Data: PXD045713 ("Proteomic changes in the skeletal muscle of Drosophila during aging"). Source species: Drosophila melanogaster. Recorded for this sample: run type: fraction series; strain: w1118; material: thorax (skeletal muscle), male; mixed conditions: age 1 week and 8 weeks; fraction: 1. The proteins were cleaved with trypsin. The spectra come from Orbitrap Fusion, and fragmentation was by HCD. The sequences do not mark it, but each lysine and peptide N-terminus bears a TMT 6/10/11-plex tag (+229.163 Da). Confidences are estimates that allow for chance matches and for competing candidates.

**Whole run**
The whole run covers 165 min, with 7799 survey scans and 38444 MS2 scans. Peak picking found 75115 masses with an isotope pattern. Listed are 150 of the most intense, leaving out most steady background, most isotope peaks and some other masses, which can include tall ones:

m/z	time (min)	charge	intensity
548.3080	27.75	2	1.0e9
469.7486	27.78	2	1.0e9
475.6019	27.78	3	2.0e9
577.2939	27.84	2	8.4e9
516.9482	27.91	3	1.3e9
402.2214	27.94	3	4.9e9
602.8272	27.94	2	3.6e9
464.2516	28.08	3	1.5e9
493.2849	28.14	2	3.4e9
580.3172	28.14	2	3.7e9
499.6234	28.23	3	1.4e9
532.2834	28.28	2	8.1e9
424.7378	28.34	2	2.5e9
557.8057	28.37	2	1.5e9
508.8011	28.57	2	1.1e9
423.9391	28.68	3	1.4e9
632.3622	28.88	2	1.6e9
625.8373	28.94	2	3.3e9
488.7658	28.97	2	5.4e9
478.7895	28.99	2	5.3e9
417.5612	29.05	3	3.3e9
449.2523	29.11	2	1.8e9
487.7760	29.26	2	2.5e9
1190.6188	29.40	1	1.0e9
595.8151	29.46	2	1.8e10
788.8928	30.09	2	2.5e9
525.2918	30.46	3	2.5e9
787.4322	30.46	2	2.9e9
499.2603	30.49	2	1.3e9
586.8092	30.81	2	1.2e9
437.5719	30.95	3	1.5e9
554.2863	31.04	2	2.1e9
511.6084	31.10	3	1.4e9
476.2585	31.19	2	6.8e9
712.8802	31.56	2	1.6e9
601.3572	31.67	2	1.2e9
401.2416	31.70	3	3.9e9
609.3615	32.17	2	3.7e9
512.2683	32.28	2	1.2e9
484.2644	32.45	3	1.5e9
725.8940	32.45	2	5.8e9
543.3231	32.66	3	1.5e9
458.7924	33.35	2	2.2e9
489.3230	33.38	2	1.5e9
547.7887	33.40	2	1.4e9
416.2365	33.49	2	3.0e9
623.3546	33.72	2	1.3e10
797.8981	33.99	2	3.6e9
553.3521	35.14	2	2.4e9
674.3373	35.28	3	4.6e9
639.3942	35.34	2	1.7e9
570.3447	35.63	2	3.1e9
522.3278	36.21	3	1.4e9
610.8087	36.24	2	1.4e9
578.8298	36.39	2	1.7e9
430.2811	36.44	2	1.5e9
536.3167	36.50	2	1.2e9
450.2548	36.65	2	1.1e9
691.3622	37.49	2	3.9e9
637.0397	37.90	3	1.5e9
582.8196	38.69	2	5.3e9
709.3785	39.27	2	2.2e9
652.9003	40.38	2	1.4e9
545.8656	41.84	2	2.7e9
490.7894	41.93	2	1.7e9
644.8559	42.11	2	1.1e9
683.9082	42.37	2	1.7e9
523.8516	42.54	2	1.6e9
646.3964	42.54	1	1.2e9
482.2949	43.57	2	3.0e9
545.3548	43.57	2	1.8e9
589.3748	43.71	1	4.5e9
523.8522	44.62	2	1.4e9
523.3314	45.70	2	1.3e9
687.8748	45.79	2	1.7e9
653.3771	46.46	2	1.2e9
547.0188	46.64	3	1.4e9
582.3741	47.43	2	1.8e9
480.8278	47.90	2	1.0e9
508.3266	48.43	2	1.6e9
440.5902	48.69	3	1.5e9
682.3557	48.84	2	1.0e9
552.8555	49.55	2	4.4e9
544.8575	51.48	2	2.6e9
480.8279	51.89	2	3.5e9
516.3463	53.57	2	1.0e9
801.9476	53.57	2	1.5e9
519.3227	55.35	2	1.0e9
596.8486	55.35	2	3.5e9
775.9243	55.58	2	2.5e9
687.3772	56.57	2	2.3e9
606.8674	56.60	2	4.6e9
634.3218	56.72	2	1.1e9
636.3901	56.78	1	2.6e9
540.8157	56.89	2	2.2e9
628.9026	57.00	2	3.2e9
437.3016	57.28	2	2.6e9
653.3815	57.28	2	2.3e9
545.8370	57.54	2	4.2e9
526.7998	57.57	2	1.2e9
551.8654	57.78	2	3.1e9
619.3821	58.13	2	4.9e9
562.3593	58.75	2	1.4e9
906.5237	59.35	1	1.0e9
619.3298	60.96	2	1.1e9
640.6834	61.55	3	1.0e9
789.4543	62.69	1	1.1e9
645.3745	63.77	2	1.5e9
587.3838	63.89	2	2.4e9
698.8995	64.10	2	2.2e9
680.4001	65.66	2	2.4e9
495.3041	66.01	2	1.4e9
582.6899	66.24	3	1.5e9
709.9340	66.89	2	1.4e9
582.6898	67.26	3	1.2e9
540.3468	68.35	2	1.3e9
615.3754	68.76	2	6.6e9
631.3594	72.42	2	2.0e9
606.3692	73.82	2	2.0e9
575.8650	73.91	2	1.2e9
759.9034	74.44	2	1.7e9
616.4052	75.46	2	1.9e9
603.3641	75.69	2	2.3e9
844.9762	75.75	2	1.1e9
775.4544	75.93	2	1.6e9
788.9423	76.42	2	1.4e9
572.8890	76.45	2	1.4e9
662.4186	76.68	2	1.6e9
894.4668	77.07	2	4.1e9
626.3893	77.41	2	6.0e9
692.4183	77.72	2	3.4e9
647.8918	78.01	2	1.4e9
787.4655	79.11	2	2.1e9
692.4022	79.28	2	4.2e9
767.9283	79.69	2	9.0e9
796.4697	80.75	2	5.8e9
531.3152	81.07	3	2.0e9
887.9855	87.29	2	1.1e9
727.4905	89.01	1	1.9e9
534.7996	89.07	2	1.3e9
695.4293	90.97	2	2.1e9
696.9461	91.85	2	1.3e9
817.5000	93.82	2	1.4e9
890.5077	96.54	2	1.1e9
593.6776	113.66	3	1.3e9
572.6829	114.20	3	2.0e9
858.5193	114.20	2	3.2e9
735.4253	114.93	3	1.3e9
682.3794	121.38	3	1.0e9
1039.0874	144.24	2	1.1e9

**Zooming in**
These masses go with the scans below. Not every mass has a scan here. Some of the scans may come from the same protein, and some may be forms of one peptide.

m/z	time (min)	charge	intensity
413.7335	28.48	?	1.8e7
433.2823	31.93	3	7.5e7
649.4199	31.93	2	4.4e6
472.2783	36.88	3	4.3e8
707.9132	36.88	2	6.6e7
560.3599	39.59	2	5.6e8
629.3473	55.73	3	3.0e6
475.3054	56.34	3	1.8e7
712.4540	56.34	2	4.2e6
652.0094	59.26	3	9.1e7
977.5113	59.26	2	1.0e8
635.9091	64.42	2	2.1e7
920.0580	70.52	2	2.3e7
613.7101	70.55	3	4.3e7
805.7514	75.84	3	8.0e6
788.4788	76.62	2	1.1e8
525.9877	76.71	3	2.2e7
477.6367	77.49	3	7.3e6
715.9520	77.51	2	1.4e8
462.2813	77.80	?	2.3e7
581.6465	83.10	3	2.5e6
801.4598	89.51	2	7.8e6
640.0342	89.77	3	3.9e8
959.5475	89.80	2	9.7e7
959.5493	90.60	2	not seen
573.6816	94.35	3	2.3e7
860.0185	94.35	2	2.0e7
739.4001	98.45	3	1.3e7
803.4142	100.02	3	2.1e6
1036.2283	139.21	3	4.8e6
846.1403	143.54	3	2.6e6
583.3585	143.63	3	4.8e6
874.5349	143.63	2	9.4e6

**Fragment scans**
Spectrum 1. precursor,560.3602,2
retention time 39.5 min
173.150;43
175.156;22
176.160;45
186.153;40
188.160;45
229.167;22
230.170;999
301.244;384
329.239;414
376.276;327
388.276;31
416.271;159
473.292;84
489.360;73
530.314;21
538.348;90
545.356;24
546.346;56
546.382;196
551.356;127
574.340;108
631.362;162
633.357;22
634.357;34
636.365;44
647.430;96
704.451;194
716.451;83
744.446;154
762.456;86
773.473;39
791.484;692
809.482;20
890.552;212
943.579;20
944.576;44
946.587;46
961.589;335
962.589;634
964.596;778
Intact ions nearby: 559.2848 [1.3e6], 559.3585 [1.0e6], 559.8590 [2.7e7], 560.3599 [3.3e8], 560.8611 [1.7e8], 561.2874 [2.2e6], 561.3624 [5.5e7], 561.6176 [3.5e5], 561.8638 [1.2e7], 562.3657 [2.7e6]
Explained peaks: 230.17 (whole tag), 791.48 (y6), 329.24 (b1), 301.24 (a1), 376.28 (y1), 546.38 (y3), 704.45 (y5), 631.36 (b5), 416.27 (b2), 744.45 (b6), 551.36 (precursor-H2O^2), 574.34 (b4), 647.43 (y4), 473.29 (b3), 716.45 (a6), 489.36 (y2), 546.35 (a4), 773.47 (y6-H2O), 388.28 (a2)
Top candidate: VSGTGLK
Reliability: 99%
From: Filamin-A (cher, Q9VEN1)

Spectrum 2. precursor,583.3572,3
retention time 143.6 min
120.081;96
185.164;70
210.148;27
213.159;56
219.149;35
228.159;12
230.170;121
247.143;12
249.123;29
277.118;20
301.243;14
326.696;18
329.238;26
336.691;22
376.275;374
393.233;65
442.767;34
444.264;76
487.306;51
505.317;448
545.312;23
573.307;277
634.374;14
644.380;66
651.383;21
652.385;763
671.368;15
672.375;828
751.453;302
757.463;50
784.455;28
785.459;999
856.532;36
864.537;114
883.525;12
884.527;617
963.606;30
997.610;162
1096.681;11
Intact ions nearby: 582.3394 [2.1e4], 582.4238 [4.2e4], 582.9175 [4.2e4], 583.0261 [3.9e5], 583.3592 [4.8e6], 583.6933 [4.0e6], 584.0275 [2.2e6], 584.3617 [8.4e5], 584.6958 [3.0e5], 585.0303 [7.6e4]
Explained peaks: 785.46 (b5), 672.38 (b4), 652.39 (y3), 884.53 (b6), 505.32 (y2), 376.28 (y1), 751.45 (y4), 573.31 (b3), 997.61 (b7), 230.17 (whole tag), 864.54 (y5), 120.08 (Imm-F), 444.26 (b2), 185.16 (int. VI-CO), 644.38 (a4), 213.16 (int. VI), 487.31 (y2-H2O), 757.46 (a5), 856.53 (a6), 219.15 (int. VF-CO), 963.61 (y6), 249.12 (int. FE-CO), 329.24 (b1), 545.31 (a3), 277.12 (int. FE), 326.70 (y3^2), 634.37 (y3-H2O), 301.24 (a1), 247.14 (int. VF), 1096.68 (b8)
Top candidate: VDEVIVLVFEK
Reliability: 99%
From: Eukaryotic translation initiation factor 4G1, isoform B (eIF4G1, A8DZ29)

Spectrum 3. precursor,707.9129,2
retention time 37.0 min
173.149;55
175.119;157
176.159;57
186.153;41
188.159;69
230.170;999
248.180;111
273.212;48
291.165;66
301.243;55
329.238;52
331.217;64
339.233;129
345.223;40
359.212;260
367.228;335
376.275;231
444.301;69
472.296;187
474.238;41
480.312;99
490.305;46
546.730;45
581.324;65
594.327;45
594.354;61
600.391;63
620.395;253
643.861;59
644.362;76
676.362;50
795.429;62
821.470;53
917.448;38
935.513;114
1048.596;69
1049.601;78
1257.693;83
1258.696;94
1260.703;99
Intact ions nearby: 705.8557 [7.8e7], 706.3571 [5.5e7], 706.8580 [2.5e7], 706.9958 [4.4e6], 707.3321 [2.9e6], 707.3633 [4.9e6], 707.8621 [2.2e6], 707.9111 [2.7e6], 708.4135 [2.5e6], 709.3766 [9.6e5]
Explained peaks: 230.17 (whole tag), 367.23 (b1), 620.40 (y3), 376.28 (y1), 339.23 (a1), 935.51 (y6), 480.31 (b2), 1049.60 (y7 M+1), 1048.60 (y7), 795.43 (b5), 594.35 (b3), 821.47 (y5)
Top candidate: HINNSPFK
Reliability: 95%
From: Filamin-A (cher, Q9VEN1)

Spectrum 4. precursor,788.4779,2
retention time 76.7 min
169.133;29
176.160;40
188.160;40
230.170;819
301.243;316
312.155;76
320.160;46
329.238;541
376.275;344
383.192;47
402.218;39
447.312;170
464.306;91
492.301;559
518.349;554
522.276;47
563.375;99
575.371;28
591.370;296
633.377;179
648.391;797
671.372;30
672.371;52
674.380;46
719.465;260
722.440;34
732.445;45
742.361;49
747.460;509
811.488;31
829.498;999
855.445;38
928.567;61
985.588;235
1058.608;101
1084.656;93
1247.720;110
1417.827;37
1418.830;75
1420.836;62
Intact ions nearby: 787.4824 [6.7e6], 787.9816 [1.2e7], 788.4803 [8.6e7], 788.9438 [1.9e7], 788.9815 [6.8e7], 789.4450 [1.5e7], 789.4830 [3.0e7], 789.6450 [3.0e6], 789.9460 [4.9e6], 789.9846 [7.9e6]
Explained peaks: 829.50 (y6), 230.17 (whole tag), 648.39 (b4), 492.30 (b2), 518.35 (y3), 329.24 (b1), 747.46 (b5), 376.28 (y1), 301.24 (a1), 591.37 (b3), 719.47 (a5), 985.59 (y8), 633.38 (y4), 447.31 (y2), 1247.72 (y10), 1058.61 (b8), 563.38 (a3), 1084.66 (y9), 464.31 (a2), 312.16 (int. PVD), 928.57 (y7), 383.19 (int. PVDA), 320.16 (int. YVG), 732.45 (y5), 811.49 (y6-H2O)
Top candidate: VYVGVPVDAAK
Reliability: 99%
From: Filamin-A (cher, Q9VEN1)
Probable co-eluting peptide: YEYGIFAQK (2+), giving 522.28 (b2), 575.37 (y3), 722.44 (y4), 742.36 (b4), 855.45 (b5)

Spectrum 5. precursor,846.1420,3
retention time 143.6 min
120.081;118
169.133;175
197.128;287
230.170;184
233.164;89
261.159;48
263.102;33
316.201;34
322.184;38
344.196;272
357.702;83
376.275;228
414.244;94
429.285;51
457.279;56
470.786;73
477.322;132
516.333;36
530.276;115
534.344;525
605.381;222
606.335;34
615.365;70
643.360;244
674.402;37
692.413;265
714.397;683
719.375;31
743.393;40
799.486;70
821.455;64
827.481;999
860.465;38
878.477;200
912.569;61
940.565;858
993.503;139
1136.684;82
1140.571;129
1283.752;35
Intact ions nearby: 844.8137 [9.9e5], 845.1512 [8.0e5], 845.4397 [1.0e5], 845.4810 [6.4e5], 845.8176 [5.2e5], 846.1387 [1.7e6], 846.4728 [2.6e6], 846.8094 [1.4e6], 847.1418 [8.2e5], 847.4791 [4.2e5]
Explained peaks: 827.48 (b6), 940.57 (b7), 714.40 (b5), 534.34 (y3), 197.13 (int. PV), 344.20 (int. PVF), 692.41 (y5), 643.36 (b4), 376.28 (y1), 605.38 (y4), 878.48 (y7), 230.17 (whole tag), 169.13 (int. PV-CO), 993.50 (y8), 477.32 (y2), 1140.57 (y9), 120.08 (Imm-F), 530.28 (b3), 233.16 (int. FI-CO), 1136.68 (b9), 799.49 (a6), 615.37 (a4), 821.46 (y6), 912.57 (a7), 457.28 (int. IPVF), 261.16 (int. FI), 860.47 (y7-H2O), 674.40 (y5-H2O), 516.33 (y3-H2O), 1283.75 (b10), 263.10 (int. FD), 719.38 (int. PVFIFD)
Top candidate: DQGIALIPVFIFDGESAGTK
Reliability: 99%
From: Cryptochrome-1 (cry, O77059)

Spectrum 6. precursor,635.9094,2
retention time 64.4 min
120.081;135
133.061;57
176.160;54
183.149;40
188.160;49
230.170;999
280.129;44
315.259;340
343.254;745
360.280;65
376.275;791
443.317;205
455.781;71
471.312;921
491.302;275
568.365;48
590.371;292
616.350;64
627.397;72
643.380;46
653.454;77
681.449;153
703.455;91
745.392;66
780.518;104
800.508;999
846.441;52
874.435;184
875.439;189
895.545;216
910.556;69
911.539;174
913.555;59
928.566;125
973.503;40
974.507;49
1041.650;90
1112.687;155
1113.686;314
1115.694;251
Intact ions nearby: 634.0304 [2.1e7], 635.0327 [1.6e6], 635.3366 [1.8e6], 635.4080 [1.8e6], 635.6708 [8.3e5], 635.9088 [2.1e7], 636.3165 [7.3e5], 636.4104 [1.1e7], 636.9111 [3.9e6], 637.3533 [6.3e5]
Explained peaks: 230.17 (whole tag), 800.51 (y5), 471.31 (b2), 376.28 (y1), 343.25 (b1), 315.26 (a1), 590.37 (y3), 491.30 (y2), 895.55 (b6), 443.32 (a2), 911.54 (y6-NH3), 681.45 (b4), 928.57 (y6), 780.52 (b5), 703.46 (y4), 653.45 (a4), 627.40 (precursor-NH3^2), 455.78 (y6-H2O^2), 910.56 (y6-H2O), 568.37 (b3)
Top candidate: LQPIVDK
Reliability: 99%
From: Eukaryotic translation initiation factor 4G1, isoform B (eIF4G1, A8DZ29)

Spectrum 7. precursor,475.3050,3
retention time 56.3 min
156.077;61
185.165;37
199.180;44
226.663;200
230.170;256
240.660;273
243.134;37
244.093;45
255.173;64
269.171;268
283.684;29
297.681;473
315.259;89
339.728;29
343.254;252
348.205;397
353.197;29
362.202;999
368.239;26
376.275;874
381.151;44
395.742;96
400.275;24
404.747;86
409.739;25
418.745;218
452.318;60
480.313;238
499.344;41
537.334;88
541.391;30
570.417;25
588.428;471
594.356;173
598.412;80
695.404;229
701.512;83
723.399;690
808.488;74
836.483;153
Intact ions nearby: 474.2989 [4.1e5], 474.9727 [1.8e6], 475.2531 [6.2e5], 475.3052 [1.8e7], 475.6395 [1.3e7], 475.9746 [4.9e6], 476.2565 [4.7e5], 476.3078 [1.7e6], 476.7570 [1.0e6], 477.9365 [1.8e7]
Explained peaks: 362.20 (b5^2), 376.28 (y1), 723.40 (b5), 297.68 (b4^2), 588.43 (y3), 240.66 (b2^2), 269.17 (b3^2), 230.17 (whole tag), 343.25 (b1), 480.31 (b2), 695.40 (a5), 418.75 (b6^2), 594.36 (b4), 836.48 (b6), 315.26 (a1), 537.33 (b3), 701.51 (y4), 808.49 (a6), 452.32 (a2), 244.09 (int. GGE), 381.15 (int. HGGE), 243.13 (int. EL), 353.20 (b5-H2O^2), 409.74 (b6-H2O^2), 570.42 (y3-H2O)
Top candidate: LHGGELLVK
Reliability: 99%
From: Protein crumbs (crb, P10040)

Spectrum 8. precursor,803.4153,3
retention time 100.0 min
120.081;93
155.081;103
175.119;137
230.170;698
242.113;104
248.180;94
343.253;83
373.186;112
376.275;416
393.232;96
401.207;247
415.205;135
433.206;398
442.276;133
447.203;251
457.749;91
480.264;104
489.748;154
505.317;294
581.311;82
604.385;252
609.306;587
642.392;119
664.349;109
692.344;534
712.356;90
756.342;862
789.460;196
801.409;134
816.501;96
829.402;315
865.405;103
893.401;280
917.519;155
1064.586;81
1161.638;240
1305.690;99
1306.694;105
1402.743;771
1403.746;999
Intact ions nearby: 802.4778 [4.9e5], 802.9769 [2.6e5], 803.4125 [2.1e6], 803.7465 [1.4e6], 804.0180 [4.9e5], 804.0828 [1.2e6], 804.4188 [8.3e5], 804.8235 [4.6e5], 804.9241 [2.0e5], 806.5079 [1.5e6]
Explained peaks: 1403.75 (y13 M+1), 756.34 (b4), 1402.74 (y13), 230.17 (whole tag), 609.31 (b3), 692.34 (b4-CH4SO), 829.40 (b5-CH4SO), 893.40 (b5), 447.20 (b5^2), 1161.64 (y10), 789.46 (y7), 917.52 (y8), 175.12 (y1), 442.28 (y4), 642.39 (y6), 373.19 (int. PFQ), 1306.69 (y12 M+1), 480.26 (b2), 242.11 (int. PGS), 865.41 (a5), 155.08 (int. PG), 1305.69 (y12), 393.23 (b1), 120.08 (Imm-F), 581.31 (a3), 1064.59 (y9)
Top candidate: YSEM[Oxidation]HIPGSPFQFTVGPLR
Reliability: 99%
From: Filamin-A (cher, Q9VEN1)

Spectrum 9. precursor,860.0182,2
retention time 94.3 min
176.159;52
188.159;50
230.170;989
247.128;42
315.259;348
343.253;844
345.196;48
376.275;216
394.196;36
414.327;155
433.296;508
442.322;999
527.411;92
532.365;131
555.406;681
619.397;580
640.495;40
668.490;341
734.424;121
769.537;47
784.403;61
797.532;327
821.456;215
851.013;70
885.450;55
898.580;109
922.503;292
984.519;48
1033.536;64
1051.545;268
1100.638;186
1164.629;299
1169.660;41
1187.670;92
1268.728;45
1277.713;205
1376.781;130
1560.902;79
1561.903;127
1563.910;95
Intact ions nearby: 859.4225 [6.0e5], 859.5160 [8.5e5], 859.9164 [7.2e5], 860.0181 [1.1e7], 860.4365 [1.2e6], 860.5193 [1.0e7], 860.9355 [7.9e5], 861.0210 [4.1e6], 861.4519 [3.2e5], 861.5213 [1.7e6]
Explained peaks: 442.32 (b2), 230.17 (whole tag), 343.25 (b1), 555.41 (b3), 619.40 (y4), 433.30 (y2), 315.26 (a1), 668.49 (b4), 797.53 (b5), 1164.63 (y9), 922.50 (y7), 1051.55 (y8), 376.28 (y1), 821.46 (y6), 1277.71 (y10), 1100.64 (b8), 414.33 (a2), 532.37 (y3), 1376.78 (y11), 734.42 (y5), 898.58 (b6), 1187.67 (b9), 527.41 (a3), 851.01 (precursor-H2O^2), 1033.54 (y8-H2O), 769.54 (a5), 1268.73 (b10-H2O), 1169.66 (b9-H2O), 640.50 (a4)
Top candidate: LVILETSDSVGK
Reliability: 99%
From: Glucosamine-6-phosphate deaminase (Gnpda, Q9VMP9)

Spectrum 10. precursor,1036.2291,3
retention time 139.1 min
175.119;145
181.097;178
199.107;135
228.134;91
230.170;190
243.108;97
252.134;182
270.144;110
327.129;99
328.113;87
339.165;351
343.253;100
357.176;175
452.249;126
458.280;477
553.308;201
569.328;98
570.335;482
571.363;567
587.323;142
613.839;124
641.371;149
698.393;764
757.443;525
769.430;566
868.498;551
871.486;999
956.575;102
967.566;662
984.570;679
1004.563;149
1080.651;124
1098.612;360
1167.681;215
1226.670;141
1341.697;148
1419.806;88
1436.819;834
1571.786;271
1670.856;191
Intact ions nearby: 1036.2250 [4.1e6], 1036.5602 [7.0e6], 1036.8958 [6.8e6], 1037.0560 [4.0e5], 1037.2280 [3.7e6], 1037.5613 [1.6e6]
Explained peaks: 871.49 (b5), 1436.82 (y15), 698.39 (y7), 984.57 (b6), 967.57 (y10), 571.36 (b3), 769.43 (y8), 868.50 (y9), 757.44 (b4), 570.34 (y5), 458.28 (b2), 1098.61 (b7), 1571.79 (b11), 1167.68 (y12), 553.31 (y5-NH3), 1670.86 (b12), 230.17 (whole tag), 252.13 (int. PTA-H2O), 181.10 (int. PT-H2O), 357.18 (int. PTAS), 641.37 (y6), 1341.70 (b9), 175.12 (y1), 1226.67 (b8), 199.11 (int. PT), 1080.65 (y11), 270.14 (int. PTA), 956.58 (a6), 343.25 (b1), 569.33 (int. PTASIV), 243.11 (int. NQ), 228.13 (int. NL)
Top candidate: LDLWNLNQDTEVPTASIVVAGAPALNR
Reliability: 99%
From: Cytoplasmic dynein 1 intermediate chain (sw, Q24246)

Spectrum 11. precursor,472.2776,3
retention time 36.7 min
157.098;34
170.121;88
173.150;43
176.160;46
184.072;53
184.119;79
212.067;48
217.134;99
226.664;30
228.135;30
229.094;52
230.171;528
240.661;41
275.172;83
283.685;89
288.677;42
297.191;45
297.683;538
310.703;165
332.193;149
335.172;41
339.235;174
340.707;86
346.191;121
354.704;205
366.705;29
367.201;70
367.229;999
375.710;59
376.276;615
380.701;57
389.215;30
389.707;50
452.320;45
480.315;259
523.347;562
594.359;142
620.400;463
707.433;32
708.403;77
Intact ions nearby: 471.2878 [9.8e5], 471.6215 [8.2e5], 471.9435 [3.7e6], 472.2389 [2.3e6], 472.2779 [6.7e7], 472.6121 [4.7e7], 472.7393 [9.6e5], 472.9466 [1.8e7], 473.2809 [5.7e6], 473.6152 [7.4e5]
Same neutral mass as scan 3, at another charge and at about the same time. Shared peaks include scan 3's b1, b2, b3, y1 and y3.
Explained peaks: 367.23 (b1), 376.28 (y1), 523.35 (y2), 297.68 (b3^2), 230.17 (whole tag), 620.40 (y3), 480.32 (b2), 354.70 (b4^2), 339.24 (a1), 310.70 (y3^2), 594.36 (b3), 346.19 (b4-NH3^2), 184.12 (b1^2), 708.40 (b4), 229.09 (int. NN), 389.71 (b5-NH3^2), 452.32 (a2), 288.68 (b3-H2O^2), 240.66 (b2^2), 707.43 (y4), 389.22 (b5-H2O^2), 228.14 (int. IN)
Top candidate: HINNSPFK
Reliability: 99%
From: Filamin-A (cher, Q9VEN1)

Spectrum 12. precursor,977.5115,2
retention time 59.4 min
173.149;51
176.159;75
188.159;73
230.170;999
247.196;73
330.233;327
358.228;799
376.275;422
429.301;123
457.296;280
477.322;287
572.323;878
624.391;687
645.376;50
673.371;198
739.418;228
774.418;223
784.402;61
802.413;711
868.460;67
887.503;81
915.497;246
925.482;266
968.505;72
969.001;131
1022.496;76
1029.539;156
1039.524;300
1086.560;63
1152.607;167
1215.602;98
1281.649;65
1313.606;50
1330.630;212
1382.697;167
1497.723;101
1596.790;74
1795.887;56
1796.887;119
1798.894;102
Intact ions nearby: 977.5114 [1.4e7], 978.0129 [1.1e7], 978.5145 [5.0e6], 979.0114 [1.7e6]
Explained peaks: 230.17 (whole tag), 572.32 (b3), 358.23 (b1), 802.41 (b5), 624.39 (y3), 376.28 (y1), 330.23 (a1), 1039.52 (y7), 477.32 (y2), 457.30 (b2), 925.48 (y6), 915.50 (b6), 739.42 (y4), 774.42 (a5), 1330.63 (b10), 673.37 (b4), 1152.61 (y8), 1382.70 (y10), 1029.54 (b7), 969.00 (precursor-NH3^2), 429.30 (a2), 1497.72 (y11), 1215.60 (b9), 887.50 (a6), 1022.50 (y7-NH3), 1596.79 (y12), 968.51 (precursor-H2O^2), 868.46 (y5), 1281.65 (y9), 1086.56 (b8), 784.40 (b5-H2O), 1313.61 (b10-NH3), 645.38 (a4)
Top candidate: QVDTEINGEDFTK
Reliability: 99%
From: RNA-binding protein squid (sqd, Q08473)

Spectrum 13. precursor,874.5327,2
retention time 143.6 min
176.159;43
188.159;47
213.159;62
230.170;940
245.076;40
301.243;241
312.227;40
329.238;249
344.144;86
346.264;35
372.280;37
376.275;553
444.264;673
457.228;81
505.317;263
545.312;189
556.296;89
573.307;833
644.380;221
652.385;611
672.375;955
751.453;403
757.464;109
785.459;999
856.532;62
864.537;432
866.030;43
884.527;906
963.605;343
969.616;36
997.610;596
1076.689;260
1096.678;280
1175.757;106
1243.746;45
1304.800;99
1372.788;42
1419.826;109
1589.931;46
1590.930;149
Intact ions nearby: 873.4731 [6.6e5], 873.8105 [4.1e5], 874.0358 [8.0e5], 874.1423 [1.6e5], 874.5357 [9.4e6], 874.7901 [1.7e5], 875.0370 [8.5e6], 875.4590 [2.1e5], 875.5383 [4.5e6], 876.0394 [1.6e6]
Same neutral mass as scan 2, in a different charge state and at about the same time. Recurring here: scan 2's b7, b8, y1, y2, y3, y4, y5 and y6.
Explained peaks: 785.46 (b5), 672.38 (b4), 230.17 (whole tag), 884.53 (b6), 573.31 (b3), 444.26 (b2), 652.39 (y3), 997.61 (b7), 376.28 (y1), 864.54 (y5), 751.45 (y4), 963.61 (y6), 1096.68 (b8), 505.32 (y2), 1076.69 (y7), 329.24 (b1), 301.24 (a1), 644.38 (a4), 545.31 (a3), 1419.83 (y10), 757.46 (a5), 1175.76 (y8), 1304.80 (y9), 344.14 (int. DEV), 457.23 (int. DEVI), 856.53 (a6), 213.16 (int. VI), 1243.75 (b9), 1372.79 (b10), 312.23 (int. VIV), 245.08 (int. DE), 969.62 (a7)
Top candidate: VDEVIVLVFEK
Reliability: 99%
From: Eukaryotic translation initiation factor 4G1, isoform B (eIF4G1, A8DZ29)

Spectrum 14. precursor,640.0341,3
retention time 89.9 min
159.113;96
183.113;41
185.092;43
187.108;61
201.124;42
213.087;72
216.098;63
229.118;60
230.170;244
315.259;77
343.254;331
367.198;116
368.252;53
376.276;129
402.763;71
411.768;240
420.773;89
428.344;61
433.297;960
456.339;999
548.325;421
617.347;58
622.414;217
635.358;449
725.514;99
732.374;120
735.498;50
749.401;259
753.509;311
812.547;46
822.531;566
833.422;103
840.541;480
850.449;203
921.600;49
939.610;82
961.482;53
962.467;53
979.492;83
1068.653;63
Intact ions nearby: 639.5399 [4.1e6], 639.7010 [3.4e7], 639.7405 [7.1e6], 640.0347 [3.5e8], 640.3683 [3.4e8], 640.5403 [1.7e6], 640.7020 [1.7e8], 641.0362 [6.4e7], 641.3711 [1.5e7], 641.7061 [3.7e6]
Explained peaks: 456.34 (b2), 433.30 (y2), 822.53 (b6-H2O), 840.54 (b6), 635.36 (y4), 548.33 (y3), 343.25 (b1), 753.51 (b5), 749.40 (y5), 230.17 (whole tag), 622.41 (b4-H2O), 850.45 (y6), 376.28 (y1), 732.37 (y5-NH3), 833.42 (y6-NH3), 725.51 (a5), 159.11 (int. SV-CO), 979.49 (y7), 939.61 (b7), 315.26 (a1), 1068.65 (b8), 216.10 (int. TN), 187.11 (int. SV), 428.34 (a2), 229.12 (int. VE), 617.35 (y4-H2O), 961.48 (y7-H2O), 962.47 (y7-NH3), 735.50 (b5-H2O), 921.60 (b7-H2O), 812.55 (a6), 185.09 (int. PS), 201.12 (int. SL), 183.11 (int. SL-H2O)
Top candidate: IIPSLSVETNSDGK
Reliability: 99%
From: Fasciclin-1 (Fas1, P10674)

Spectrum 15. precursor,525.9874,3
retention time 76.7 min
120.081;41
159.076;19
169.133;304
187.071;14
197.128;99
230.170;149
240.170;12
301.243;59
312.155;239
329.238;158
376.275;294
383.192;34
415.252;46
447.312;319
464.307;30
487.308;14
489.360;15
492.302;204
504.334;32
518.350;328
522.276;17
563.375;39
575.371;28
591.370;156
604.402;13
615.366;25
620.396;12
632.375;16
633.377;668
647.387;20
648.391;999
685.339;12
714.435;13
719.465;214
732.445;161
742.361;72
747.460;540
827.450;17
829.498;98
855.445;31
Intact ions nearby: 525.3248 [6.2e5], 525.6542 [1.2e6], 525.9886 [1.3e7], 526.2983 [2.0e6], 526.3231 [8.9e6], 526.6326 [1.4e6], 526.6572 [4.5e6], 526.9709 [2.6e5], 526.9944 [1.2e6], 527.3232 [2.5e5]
Same neutral mass as scan 4, at another charge and at about the same time. The peaks in common include that scan's b4, b5, y1, y2, y3, y4, y5 and y6.
Explained peaks: 648.39 (b4), 633.38 (y4), 747.46 (b5), 518.35 (y3), 447.31 (y2), 169.13 (int. VP-CO), 376.28 (y1), 312.16 (int. PVD), 719.47 (a5), 492.30 (b2), 732.45 (y5), 329.24 (b1), 591.37 (b3), 230.17 (whole tag), 197.13 (int. VP), 829.50 (y6), 301.24 (a1), 415.25 (y6^2), 563.38 (a3), 383.19 (int. PVDA), 464.31 (a2), 615.37 (y4-H2O), 159.08 (int. DA-CO), 187.07 (int. DA), 714.44 (y5-H2O), 620.40 (a4)
Top candidate: VYVGVPVDAAK
Reliability: 99%
From: Filamin-A (cher, Q9VEN1)
Probable co-eluting peptide: YEYGIFAQK (3+), giving 504.33 (y2), 522.28 (b2), 575.37 (y3), 685.34 (b3), 742.36 (b4), 855.45 (b5)

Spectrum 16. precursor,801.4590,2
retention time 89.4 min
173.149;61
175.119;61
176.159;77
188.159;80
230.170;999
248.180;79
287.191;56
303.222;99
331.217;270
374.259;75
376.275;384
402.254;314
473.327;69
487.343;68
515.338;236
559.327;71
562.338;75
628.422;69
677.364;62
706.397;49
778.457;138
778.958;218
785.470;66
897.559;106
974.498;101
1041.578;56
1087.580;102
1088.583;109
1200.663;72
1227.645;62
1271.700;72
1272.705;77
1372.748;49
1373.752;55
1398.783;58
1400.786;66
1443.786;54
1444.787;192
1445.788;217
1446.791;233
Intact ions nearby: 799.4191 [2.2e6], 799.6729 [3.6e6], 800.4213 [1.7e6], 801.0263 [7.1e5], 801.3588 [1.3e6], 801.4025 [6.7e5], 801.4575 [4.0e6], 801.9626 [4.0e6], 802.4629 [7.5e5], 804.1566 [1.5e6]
Explained peaks: 230.17 (whole tag), 402.25 (b2), 331.22 (y2), 515.34 (b3), 1088.58 (y9 M+1), 1087.58 (y9), 974.50 (y8), 1272.71 (b10 M+1), 374.26 (a2), 1271.70 (b10), 1200.66 (b9), 628.42 (b4), 487.34 (a3), 175.12 (y1)
Top candidate: ATLLDVTQEARR
Reliability: 50%
From: Vacuolar fusion protein CCZ1 homolog (Ccz1, Q9VZL5), if the peptide is right

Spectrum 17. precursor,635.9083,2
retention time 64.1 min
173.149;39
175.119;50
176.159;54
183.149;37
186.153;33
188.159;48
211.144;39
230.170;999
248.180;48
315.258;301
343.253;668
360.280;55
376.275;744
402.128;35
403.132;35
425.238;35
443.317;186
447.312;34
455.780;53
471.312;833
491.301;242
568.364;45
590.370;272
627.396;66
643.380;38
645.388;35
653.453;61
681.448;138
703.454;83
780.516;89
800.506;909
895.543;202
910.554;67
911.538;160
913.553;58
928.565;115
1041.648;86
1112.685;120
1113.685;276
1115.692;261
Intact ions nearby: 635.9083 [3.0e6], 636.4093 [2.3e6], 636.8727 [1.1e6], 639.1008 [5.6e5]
Same precursor as scan 6 and at about the same time. The peaks in common include scan 6's b5, b6, y1, y2, y3, y4, y5 and y6.
Explained peaks: 230.17 (whole tag), 800.51 (y5), 471.31 (b2), 376.28 (y1), 343.25 (b1), 315.26 (a1), 590.37 (y3), 491.30 (y2), 895.54 (b6), 443.32 (a2), 911.54 (y6-NH3), 681.45 (b4), 928.57 (y6), 780.52 (b5), 703.45 (y4), 910.55 (y6-H2O), 627.40 (precursor-NH3^2), 653.45 (a4), 455.78 (y6-H2O^2), 568.36 (b3), 211.14 (int. PI), 183.15 (int. PI-CO), 425.24 (int. PIVD)
Top candidate: LQPIVDK
Reliability: 99%
From: Eukaryotic translation initiation factor 4G1, isoform B (eIF4G1, A8DZ29)

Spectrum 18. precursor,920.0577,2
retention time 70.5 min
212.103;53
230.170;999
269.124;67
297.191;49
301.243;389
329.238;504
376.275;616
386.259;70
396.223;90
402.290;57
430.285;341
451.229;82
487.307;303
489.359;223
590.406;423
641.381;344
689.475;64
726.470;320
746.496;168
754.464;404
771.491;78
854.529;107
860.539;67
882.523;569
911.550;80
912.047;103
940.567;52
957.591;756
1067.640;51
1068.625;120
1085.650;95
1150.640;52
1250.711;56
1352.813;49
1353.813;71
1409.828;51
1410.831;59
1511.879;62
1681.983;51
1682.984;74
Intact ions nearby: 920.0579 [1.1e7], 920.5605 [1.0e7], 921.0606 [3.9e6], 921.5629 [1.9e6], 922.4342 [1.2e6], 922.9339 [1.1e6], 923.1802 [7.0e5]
Explained peaks: 230.17 (whole tag), 957.59 (y7), 376.28 (y1), 882.52 (b7), 329.24 (b1), 590.41 (y3), 754.46 (b6), 301.24 (a1), 641.38 (b5), 430.29 (b2), 726.47 (a6), 487.31 (b3), 489.36 (y2), 746.50 (y5), 1068.63 (y8-NH3), 854.53 (a7), 912.05 (precursor-NH3^2 M+1), 1085.65 (y8), 396.22 (int. PGIQ), 911.55 (precursor-NH3^2), 1353.81 (y11 M+1), 269.12 (int. PNG), 860.54 (y6), 689.48 (y4), 1410.83 (y12 M+1), 402.29 (a2), 212.10 (int. PN), 940.57 (y7-NH3), 1150.64 (b10), 1067.64 (y8-H2O), 1409.83 (y12), 1352.81 (y11)
Top candidate: VTGPGIQPNGVTIK
Reliability: 99%
From: Filamin-A (cher, Q9VEN1)

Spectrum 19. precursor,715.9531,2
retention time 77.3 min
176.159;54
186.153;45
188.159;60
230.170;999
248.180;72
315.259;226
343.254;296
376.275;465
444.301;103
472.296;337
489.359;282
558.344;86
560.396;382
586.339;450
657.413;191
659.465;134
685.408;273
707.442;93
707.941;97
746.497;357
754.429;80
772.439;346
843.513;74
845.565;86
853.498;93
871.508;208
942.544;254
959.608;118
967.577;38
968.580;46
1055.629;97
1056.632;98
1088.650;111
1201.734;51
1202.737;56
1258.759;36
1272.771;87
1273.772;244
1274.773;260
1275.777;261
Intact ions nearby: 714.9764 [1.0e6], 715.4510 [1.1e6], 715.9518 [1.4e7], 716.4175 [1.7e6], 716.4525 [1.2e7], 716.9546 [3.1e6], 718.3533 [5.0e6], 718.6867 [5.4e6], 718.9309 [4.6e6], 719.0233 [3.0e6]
Explained peaks: 230.17 (whole tag), 376.28 (y1), 586.34 (b3), 560.40 (y3), 746.50 (y5), 772.44 (b5), 472.30 (b2), 343.25 (b1), 489.36 (y2), 685.41 (b4), 942.54 (b7), 315.26 (a1), 871.51 (b6), 657.41 (a4), 659.47 (y4), 959.61 (y7), 1088.65 (y8), 444.30 (a2), 1056.63 (b8 M+1), 707.94 (precursor-NH3^2 M+1), 1055.63 (b8), 707.44 (precursor-NH3^2), 853.50 (b6-H2O), 558.34 (a3), 845.57 (y6), 754.43 (b5-H2O), 843.51 (a6)
Top candidate: LENVSVALK
Reliability: 99%
From: Filamin-A (cher, Q9VEN1)

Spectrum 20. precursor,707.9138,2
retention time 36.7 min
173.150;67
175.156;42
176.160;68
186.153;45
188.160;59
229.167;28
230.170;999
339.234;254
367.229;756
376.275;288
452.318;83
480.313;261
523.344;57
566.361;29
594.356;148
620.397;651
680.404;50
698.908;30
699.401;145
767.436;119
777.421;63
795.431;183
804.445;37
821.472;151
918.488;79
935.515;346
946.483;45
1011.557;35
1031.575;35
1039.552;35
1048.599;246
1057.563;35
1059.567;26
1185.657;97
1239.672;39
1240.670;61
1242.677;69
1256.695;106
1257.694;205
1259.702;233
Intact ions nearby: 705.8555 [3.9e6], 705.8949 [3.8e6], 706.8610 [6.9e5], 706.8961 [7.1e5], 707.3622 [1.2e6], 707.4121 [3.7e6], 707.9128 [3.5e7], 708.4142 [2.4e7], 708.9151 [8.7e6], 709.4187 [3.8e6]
Same precursor as scan 3 and at about the same time. Shared peaks include that scan's b2, b3, b5, y1, y3, y5, y6 and y7.
Explained peaks: 230.17 (whole tag), 367.23 (b1), 620.40 (y3), 935.52 (y6), 376.28 (y1), 480.31 (b2), 339.23 (a1), 1048.60 (y7), 795.43 (b5), 821.47 (y5), 594.36 (b3), 699.40 (precursor-NH3^2), 767.44 (a5), 452.32 (a2), 918.49 (y6-NH3), 777.42 (b5-H2O), 523.34 (y2), 804.45 (y5-NH3), 1039.55 (b7), 1011.56 (a7), 1031.58 (y7-NH3), 698.91 (precursor-H2O^2), 566.36 (a3)
Top candidate: HINNSPFK
Reliability: 99%
From: Filamin-A (cher, Q9VEN1)

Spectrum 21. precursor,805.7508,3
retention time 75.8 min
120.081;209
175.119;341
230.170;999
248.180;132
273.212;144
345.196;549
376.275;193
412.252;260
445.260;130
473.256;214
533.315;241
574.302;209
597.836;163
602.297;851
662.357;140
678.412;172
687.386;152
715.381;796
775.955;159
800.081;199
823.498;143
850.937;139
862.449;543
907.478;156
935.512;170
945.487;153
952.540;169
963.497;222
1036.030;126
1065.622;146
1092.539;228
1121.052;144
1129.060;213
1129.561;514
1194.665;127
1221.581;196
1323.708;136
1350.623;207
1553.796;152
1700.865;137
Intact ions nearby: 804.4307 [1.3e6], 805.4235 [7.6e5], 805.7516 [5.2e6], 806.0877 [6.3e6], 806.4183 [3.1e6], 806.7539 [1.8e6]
Explained peaks: 230.17 (whole tag), 602.30 (b3), 715.38 (b4), 345.20 (b1), 862.45 (b5), 175.12 (y1), 412.25 (y4^2), 533.32 (y6^2), 1092.54 (b7), 963.50 (b6), 473.26 (b2), 120.08 (Imm-F), 574.30 (a3), 1350.62 (b9), 800.08 (precursor-NH3^3), 1221.58 (b8), 678.41 (y3-NH3), 935.51 (y5-NH3), 952.54 (y5), 597.84 (y7^2), 907.48 (y12^2), 945.49 (b6-H2O), 1553.80 (y10), 687.39 (a4), 1065.62 (y6), 823.50 (y4), 662.36 (y8^2), 850.94 (y11^2), 1700.87 (y11), 1323.71 (y8), 445.26 (a2), 1194.67 (y7), 1036.03 (y14^2)
Top candidate: DQELFTEEELEQYKR
Reliability: 99%
From: Protein stoned-A (stnA, Q24211)

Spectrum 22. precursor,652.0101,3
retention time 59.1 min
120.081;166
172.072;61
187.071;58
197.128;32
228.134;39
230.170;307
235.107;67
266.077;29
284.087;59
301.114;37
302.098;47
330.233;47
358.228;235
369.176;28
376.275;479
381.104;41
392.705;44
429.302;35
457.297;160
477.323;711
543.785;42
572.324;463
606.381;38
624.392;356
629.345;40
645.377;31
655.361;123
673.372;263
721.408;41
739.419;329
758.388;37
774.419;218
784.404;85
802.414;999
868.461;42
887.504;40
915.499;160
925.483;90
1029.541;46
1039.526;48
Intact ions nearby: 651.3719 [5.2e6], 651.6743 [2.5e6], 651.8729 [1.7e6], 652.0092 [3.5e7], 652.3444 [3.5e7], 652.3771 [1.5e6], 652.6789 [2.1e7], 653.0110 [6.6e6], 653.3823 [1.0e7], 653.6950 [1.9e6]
Same neutral mass as scan 12, in a different charge state and at about the same time. Recurring here: scan 12's b7, y1, y2, y3, y4, y5, y6 and y7.
Explained peaks: 802.41 (b5), 477.32 (y2), 376.28 (y1), 572.32 (b3), 624.39 (y3), 739.42 (y4), 230.17 (whole tag), 673.37 (b4), 358.23 (b1), 774.42 (a5), 120.08 (Imm-F), 915.50 (b6), 457.30 (b2), 655.36 (b4-H2O), 925.48 (y6), 784.40 (b5-H2O), 172.07 (int. NG), 284.09 (int. GED-H2O), 187.07 (int. GE), 1039.53 (y7), 330.23 (a1), 302.10 (int. GED), 1029.54 (b7), 868.46 (y5), 721.41 (y4-H2O), 887.50 (a6), 228.13 (int. IN), 606.38 (y3-H2O), 301.11 (int. NGE), 429.30 (a2), 645.38 (a4)
Top candidate: QVDTEINGEDFTK
Reliability: 99%
From: RNA-binding protein squid (sqd, Q08473)

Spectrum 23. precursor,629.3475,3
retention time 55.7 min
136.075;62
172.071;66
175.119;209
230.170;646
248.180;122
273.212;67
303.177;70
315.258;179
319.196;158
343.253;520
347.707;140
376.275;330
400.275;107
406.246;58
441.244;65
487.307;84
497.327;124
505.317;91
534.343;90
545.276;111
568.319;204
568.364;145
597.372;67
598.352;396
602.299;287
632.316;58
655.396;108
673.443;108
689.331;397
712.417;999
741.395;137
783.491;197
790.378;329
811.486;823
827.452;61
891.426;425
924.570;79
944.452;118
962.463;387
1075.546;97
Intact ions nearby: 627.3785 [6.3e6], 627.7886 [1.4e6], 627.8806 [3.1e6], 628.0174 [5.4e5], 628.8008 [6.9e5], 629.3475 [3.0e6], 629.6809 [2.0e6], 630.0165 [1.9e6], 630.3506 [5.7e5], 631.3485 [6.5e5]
Explained peaks: 712.42 (b6), 811.49 (b7), 230.17 (whole tag), 343.25 (b1), 891.43 (y9), 689.33 (y7), 962.46 (y10), 790.38 (y8), 602.30 (y6), 175.12 (y1), 783.49 (a7), 315.26 (a1), 568.36 (b4), 497.33 (b3), 944.45 (y10-H2O), 545.28 (y5), 655.40 (b5), 1075.55 (y11), 924.57 (b8), 303.18 (y3), 172.07 (int. GN)
Top candidate: IPGASGVIATTSGNQGAR
Reliability: 99%
From: Bobby sox (bbx, O61348)

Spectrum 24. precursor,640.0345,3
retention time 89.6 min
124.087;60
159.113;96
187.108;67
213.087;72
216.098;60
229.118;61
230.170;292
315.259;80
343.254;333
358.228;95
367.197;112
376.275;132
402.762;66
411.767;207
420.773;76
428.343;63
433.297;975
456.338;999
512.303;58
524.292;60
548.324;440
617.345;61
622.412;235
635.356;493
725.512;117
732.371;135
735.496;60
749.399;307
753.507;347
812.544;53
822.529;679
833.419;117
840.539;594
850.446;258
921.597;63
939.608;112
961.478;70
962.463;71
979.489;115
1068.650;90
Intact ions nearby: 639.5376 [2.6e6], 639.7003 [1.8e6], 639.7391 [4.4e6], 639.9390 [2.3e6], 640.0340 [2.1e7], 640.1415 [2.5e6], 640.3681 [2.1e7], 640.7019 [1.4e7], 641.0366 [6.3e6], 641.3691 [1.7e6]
Same precursor as scan 14 and at about the same time. The peaks in common include scan 14's b8, y1, y2, y3, y4, y5, y6 and y7.
Explained peaks: 456.34 (b2), 433.30 (y2), 822.53 (b6-H2O), 840.54 (b6), 635.36 (y4), 548.32 (y3), 753.51 (b5), 343.25 (b1), 749.40 (y5), 230.17 (whole tag), 850.45 (y6), 622.41 (b4-H2O), 732.37 (y5-NH3), 376.28 (y1), 833.42 (y6-NH3), 725.51 (a5), 979.49 (y7), 939.61 (b7), 159.11 (int. SV-CO), 1068.65 (b8), 315.26 (a1), 962.46 (y7-NH3), 961.48 (y7-H2O), 187.11 (int. SV), 428.34 (a2), 921.60 (b7-H2O), 617.35 (y4-H2O), 229.12 (int. VE), 216.10 (int. TN), 735.50 (b5-H2O), 812.54 (a6)
Top candidate: IIPSLSVETNSDGK
Reliability: 99%
From: Fasciclin-1 (Fas1, P10674)

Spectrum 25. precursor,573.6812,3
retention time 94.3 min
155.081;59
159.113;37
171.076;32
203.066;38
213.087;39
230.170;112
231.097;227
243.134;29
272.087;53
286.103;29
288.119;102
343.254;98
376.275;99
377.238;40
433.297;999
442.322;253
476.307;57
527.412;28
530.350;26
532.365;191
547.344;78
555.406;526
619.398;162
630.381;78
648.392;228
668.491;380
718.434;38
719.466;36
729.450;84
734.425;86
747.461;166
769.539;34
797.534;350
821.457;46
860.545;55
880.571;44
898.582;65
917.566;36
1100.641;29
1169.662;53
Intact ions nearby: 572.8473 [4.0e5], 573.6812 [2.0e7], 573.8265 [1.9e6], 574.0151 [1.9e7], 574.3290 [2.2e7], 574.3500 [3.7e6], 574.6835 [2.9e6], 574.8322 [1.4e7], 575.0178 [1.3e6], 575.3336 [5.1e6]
The same neutral mass as scan 9, at another charge and at about the same time. The peaks in common include that scan's b6, b8, y1, y2, y3, y4, y5 and y6.
Explained peaks: 433.30 (y2), 555.41 (b3), 668.49 (b4), 797.53 (b5), 442.32 (b2), 231.10 (int. ET), 532.37 (y3), 619.40 (y4), 230.17 (whole tag), 376.28 (y1), 343.25 (b1), 734.43 (y5), 898.58 (b6), 1169.66 (b9-H2O), 821.46 (y6), 880.57 (b6-H2O), 213.09 (int. ET-H2O), 203.07 (int. SD), 769.54 (a5), 243.13 (int. LE), 1100.64 (b8), 527.41 (a3)
Top candidate: LVILETSDSVGK
Reliability: 99%
From: Glucosamine-6-phosphate deaminase (Gnpda, Q9VMP9)

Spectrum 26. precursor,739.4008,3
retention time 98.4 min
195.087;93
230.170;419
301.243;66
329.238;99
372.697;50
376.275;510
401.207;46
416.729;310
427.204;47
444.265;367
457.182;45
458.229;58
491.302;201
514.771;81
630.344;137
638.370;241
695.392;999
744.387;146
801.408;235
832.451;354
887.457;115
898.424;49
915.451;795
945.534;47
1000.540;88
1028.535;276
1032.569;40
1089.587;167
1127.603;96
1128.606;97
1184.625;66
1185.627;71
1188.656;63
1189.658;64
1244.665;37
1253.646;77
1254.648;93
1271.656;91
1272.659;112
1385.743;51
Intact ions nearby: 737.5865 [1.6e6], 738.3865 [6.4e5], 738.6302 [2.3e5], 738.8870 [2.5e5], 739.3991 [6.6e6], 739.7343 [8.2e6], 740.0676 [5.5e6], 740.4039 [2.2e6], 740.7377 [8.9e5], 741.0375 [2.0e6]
Explained peaks: 695.39 (y4), 915.45 (b6), 376.28 (y1), 230.17 (whole tag), 444.27 (b2), 832.45 (y5), 416.73 (y5^2), 1028.54 (b7), 638.37 (y3), 801.41 (b5), 491.30 (y2), 1089.59 (y8), 744.39 (b4), 630.34 (b3), 887.46 (a6), 1272.66 (b10 M+1), 329.24 (b1), 1128.61 (b8 M+1), 1127.60 (b8), 1254.65 (b10-H2O M+1), 195.09 (int. HG), 1271.66 (b10), 1000.54 (a7), 1253.65 (b10-H2O), 1185.63 (b9 M+1), 301.24 (a1), 1184.63 (b9), 1189.66 (y9 M+1), 1188.66 (y9), 898.42 (b6-NH3), 945.53 (y6), 457.18 (int. HGFD), 1032.57 (y7)
Top candidate: VDWNGNIVGSLHGFDK
Reliability: 99%
From: Adipocyte plasma membrane-associated protein Hemomucin (Hmu, Q9VB46)

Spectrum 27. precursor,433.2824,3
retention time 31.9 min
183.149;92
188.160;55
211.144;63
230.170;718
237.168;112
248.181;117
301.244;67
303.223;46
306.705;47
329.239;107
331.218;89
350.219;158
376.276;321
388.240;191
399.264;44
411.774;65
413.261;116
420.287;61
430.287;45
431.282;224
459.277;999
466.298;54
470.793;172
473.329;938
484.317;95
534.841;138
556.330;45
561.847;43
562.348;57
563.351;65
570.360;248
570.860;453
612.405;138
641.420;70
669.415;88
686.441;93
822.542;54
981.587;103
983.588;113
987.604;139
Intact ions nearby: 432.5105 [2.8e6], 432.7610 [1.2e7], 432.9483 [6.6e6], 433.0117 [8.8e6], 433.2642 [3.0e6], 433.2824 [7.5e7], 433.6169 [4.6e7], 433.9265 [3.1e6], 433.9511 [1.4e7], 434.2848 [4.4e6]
Explained peaks: 459.28 (b3), 473.33 (y2), 230.17 (whole tag), 376.28 (y1), 431.28 (a3), 388.24 (b2), 612.41 (y3-NH3), 413.26 (b6^2), 237.17 (y2^2), 484.32 (y7^2), 183.15 (int. PL-CO), 331.22 (b1), 669.42 (b5), 641.42 (a5), 411.77 (y5-NH3^2), 211.14 (int. PL), 420.29 (y5^2), 822.54 (y5-NH3), 306.71 (y3-NH3^2), 303.22 (a1), 556.33 (b4)
Top candidate: TGAPLRPK
Reliability: 99%
From: Filamin-A (cher, Q9VEN1)

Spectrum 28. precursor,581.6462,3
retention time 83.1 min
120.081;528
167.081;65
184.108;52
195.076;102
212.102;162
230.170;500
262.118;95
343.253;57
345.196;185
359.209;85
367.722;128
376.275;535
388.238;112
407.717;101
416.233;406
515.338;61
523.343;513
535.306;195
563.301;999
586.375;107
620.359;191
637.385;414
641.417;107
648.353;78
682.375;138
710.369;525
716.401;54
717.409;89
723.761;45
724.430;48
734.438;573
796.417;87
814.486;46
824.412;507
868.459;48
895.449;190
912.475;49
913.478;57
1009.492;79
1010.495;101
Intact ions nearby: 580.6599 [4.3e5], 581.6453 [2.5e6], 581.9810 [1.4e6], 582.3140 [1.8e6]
Explained peaks: 563.30 (b3), 734.44 (y4), 376.28 (y1), 120.08 (Imm-F), 710.37 (b4), 523.34 (y2), 824.41 (b5), 230.17 (whole tag), 637.39 (y3), 416.23 (b2), 535.31 (a3), 620.36 (y3-NH3), 895.45 (b6), 345.20 (b1), 212.10 (int. NP), 682.38 (a4), 367.72 (y4^2), 388.24 (a2), 262.12 (int. FN), 717.41 (y4-NH3), 796.42 (a5), 359.21 (y4-NH3^2), 1009.49 (b7), 184.11 (int. NP-CO)
Top candidate: DAFFNANPNFK
Reliability: 99%
From: Bobby sox (bbx, O61348)

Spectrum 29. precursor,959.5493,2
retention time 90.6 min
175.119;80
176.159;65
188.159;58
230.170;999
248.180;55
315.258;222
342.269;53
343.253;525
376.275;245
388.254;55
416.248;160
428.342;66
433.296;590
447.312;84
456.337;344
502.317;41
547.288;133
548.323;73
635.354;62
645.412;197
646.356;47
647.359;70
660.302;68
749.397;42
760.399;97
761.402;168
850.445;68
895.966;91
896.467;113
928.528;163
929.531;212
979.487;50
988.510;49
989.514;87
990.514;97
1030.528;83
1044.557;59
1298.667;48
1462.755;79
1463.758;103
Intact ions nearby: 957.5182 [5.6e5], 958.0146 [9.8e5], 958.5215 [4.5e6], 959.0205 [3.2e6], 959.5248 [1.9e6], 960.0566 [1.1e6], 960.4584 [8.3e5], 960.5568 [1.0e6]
The same neutral mass as scan 24, at another charge. Recurring here: that scan's b2, y1, y2, y3, y4, y5, y6 and y7.
Explained peaks: 230.17 (whole tag), 433.30 (y2), 343.25 (b1), 456.34 (b2), 376.28 (y1), 315.26 (a1), 1463.76 (y12 M+1), 1462.76 (y12), 548.32 (y3), 850.45 (y6), 428.34 (a2), 635.35 (y4), 979.49 (y7), 749.40 (y5)
Top candidate: IIPSLSVETNSDGK
Reliability: 99%
From: Fasciclin-1 (Fas1, P10674)

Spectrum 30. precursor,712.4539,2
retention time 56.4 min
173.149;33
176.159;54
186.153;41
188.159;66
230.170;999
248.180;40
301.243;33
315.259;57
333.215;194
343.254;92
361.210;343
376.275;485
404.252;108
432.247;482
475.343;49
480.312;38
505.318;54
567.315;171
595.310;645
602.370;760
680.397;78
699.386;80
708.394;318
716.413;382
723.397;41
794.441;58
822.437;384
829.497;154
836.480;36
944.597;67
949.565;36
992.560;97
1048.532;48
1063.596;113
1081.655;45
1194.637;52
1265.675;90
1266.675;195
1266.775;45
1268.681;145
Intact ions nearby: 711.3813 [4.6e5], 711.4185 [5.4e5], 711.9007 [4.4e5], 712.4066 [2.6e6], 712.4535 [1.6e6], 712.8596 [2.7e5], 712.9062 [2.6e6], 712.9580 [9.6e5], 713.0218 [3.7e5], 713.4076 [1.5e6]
The same neutral mass as scan 7, in a different charge state and at about the same time. Shared peaks include scan 7's b1, b2, b5, b6 and y1.
Explained peaks: 230.17 (whole tag), 376.28 (y1), 343.25 (b1), 944.60 (y7), 315.26 (a1), 475.34 (y2), 1081.66 (y8), 723.40 (b5), 480.31 (b2), 836.48 (b6), 949.57 (b7)
Top candidate: LHGGELLVK
Reliability: 90%
From: Protein crumbs (crb, P10040)
Probable co-eluting peptide: MAYINPEK (2+), giving 432.25 (b2), 505.32 (y2), 595.31 (b3), 602.37 (y3), 708.39 (b4), 716.41 (y4), 822.44 (b5), 829.50 (y5), 992.56 (y6), 1048.53 (b7), 1063.60 (y7)

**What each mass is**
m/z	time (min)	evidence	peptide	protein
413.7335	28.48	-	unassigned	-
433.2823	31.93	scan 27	TGAPLRPK	cher
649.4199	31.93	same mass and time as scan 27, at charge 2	TGAPLRPK	cher
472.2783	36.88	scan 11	HINNSPFK	cher
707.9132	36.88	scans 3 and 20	HINNSPFK	cher
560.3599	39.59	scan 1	VSGTGLK	cher
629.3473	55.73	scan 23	IPGASGVIATTSGNQGAR	bbx
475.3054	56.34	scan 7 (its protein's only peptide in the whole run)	LHGGELLVK	crb (rests on one peptide)
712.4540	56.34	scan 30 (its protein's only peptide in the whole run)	LHGGELLVK	crb (rests on one peptide)
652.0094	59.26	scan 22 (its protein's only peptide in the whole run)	QVDTEINGEDFTK	sqd (rests on one peptide)
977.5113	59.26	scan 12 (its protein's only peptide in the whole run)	QVDTEINGEDFTK	sqd (rests on one peptide)
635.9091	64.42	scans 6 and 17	LQPIVDK	eIF4G1
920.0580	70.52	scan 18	VTGPGIQPNGVTIK	cher
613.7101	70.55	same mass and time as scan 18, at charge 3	VTGPGIQPNGVTIK	cher
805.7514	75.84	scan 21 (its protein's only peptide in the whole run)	DQELFTEEELEQYKR	stnA (rests on one peptide)
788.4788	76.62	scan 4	VYVGVPVDAAK	cher
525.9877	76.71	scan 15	VYVGVPVDAAK	cher
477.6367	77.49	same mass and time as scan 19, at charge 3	LENVSVALK	cher
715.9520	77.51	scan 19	LENVSVALK	cher
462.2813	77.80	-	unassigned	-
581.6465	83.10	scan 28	DAFFNANPNFK	bbx
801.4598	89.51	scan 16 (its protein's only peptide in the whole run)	ATLLDVTQEARR (only a guess)	Ccz1, if the peptide is right (rests on one peptide)
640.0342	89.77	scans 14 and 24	IIPSLSVETNSDGK	Fas1
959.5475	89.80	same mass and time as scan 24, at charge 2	IIPSLSVETNSDGK	Fas1
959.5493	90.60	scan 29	IIPSLSVETNSDGK	Fas1
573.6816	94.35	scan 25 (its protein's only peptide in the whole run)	LVILETSDSVGK	Gnpda (rests on one peptide)
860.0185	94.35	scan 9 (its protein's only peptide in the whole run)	LVILETSDSVGK	Gnpda (rests on one peptide)
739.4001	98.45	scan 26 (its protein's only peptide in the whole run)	VDWNGNIVGSLHGFDK	Hmu (rests on one peptide)
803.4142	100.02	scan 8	YSEM[Oxidation]HIPGSPFQFTVGPLR	cher
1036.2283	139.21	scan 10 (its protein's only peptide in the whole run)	LDLWNLNQDTEVPTASIVVAGAPALNR	sw (rests on one peptide)
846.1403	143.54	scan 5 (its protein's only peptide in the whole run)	DQGIALIPVFIFDGESAGTK	cry (rests on one peptide)
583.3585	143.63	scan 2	VDEVIVLVFEK	eIF4G1
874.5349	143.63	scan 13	VDEVIVLVFEK	eIF4G1

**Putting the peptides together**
- Scans 1, 3, 4, 8, 11, 15, 18, 19, 20 and 27: 7 peptides of Filamin-A (cher, Q9VEN1). These scans cover residues 75-83, 244-251, 359-372, 732-742, 1593-1600, 1616-1622 and 1782-1800 of its 2210 residues.
- Scans 2, 6, 13 and 17: 2 peptides of Eukaryotic translation initiation factor 4G1, isoform B (eIF4G1, A8DZ29). These scans cover residues 1036-1046 and 1112-1118 of its 1919 residues.
- Scans 23 and 28: 2 peptides of Bobby sox (bbx, O61348). These scans cover residues 73-90 and 355-365 of its 769 residues.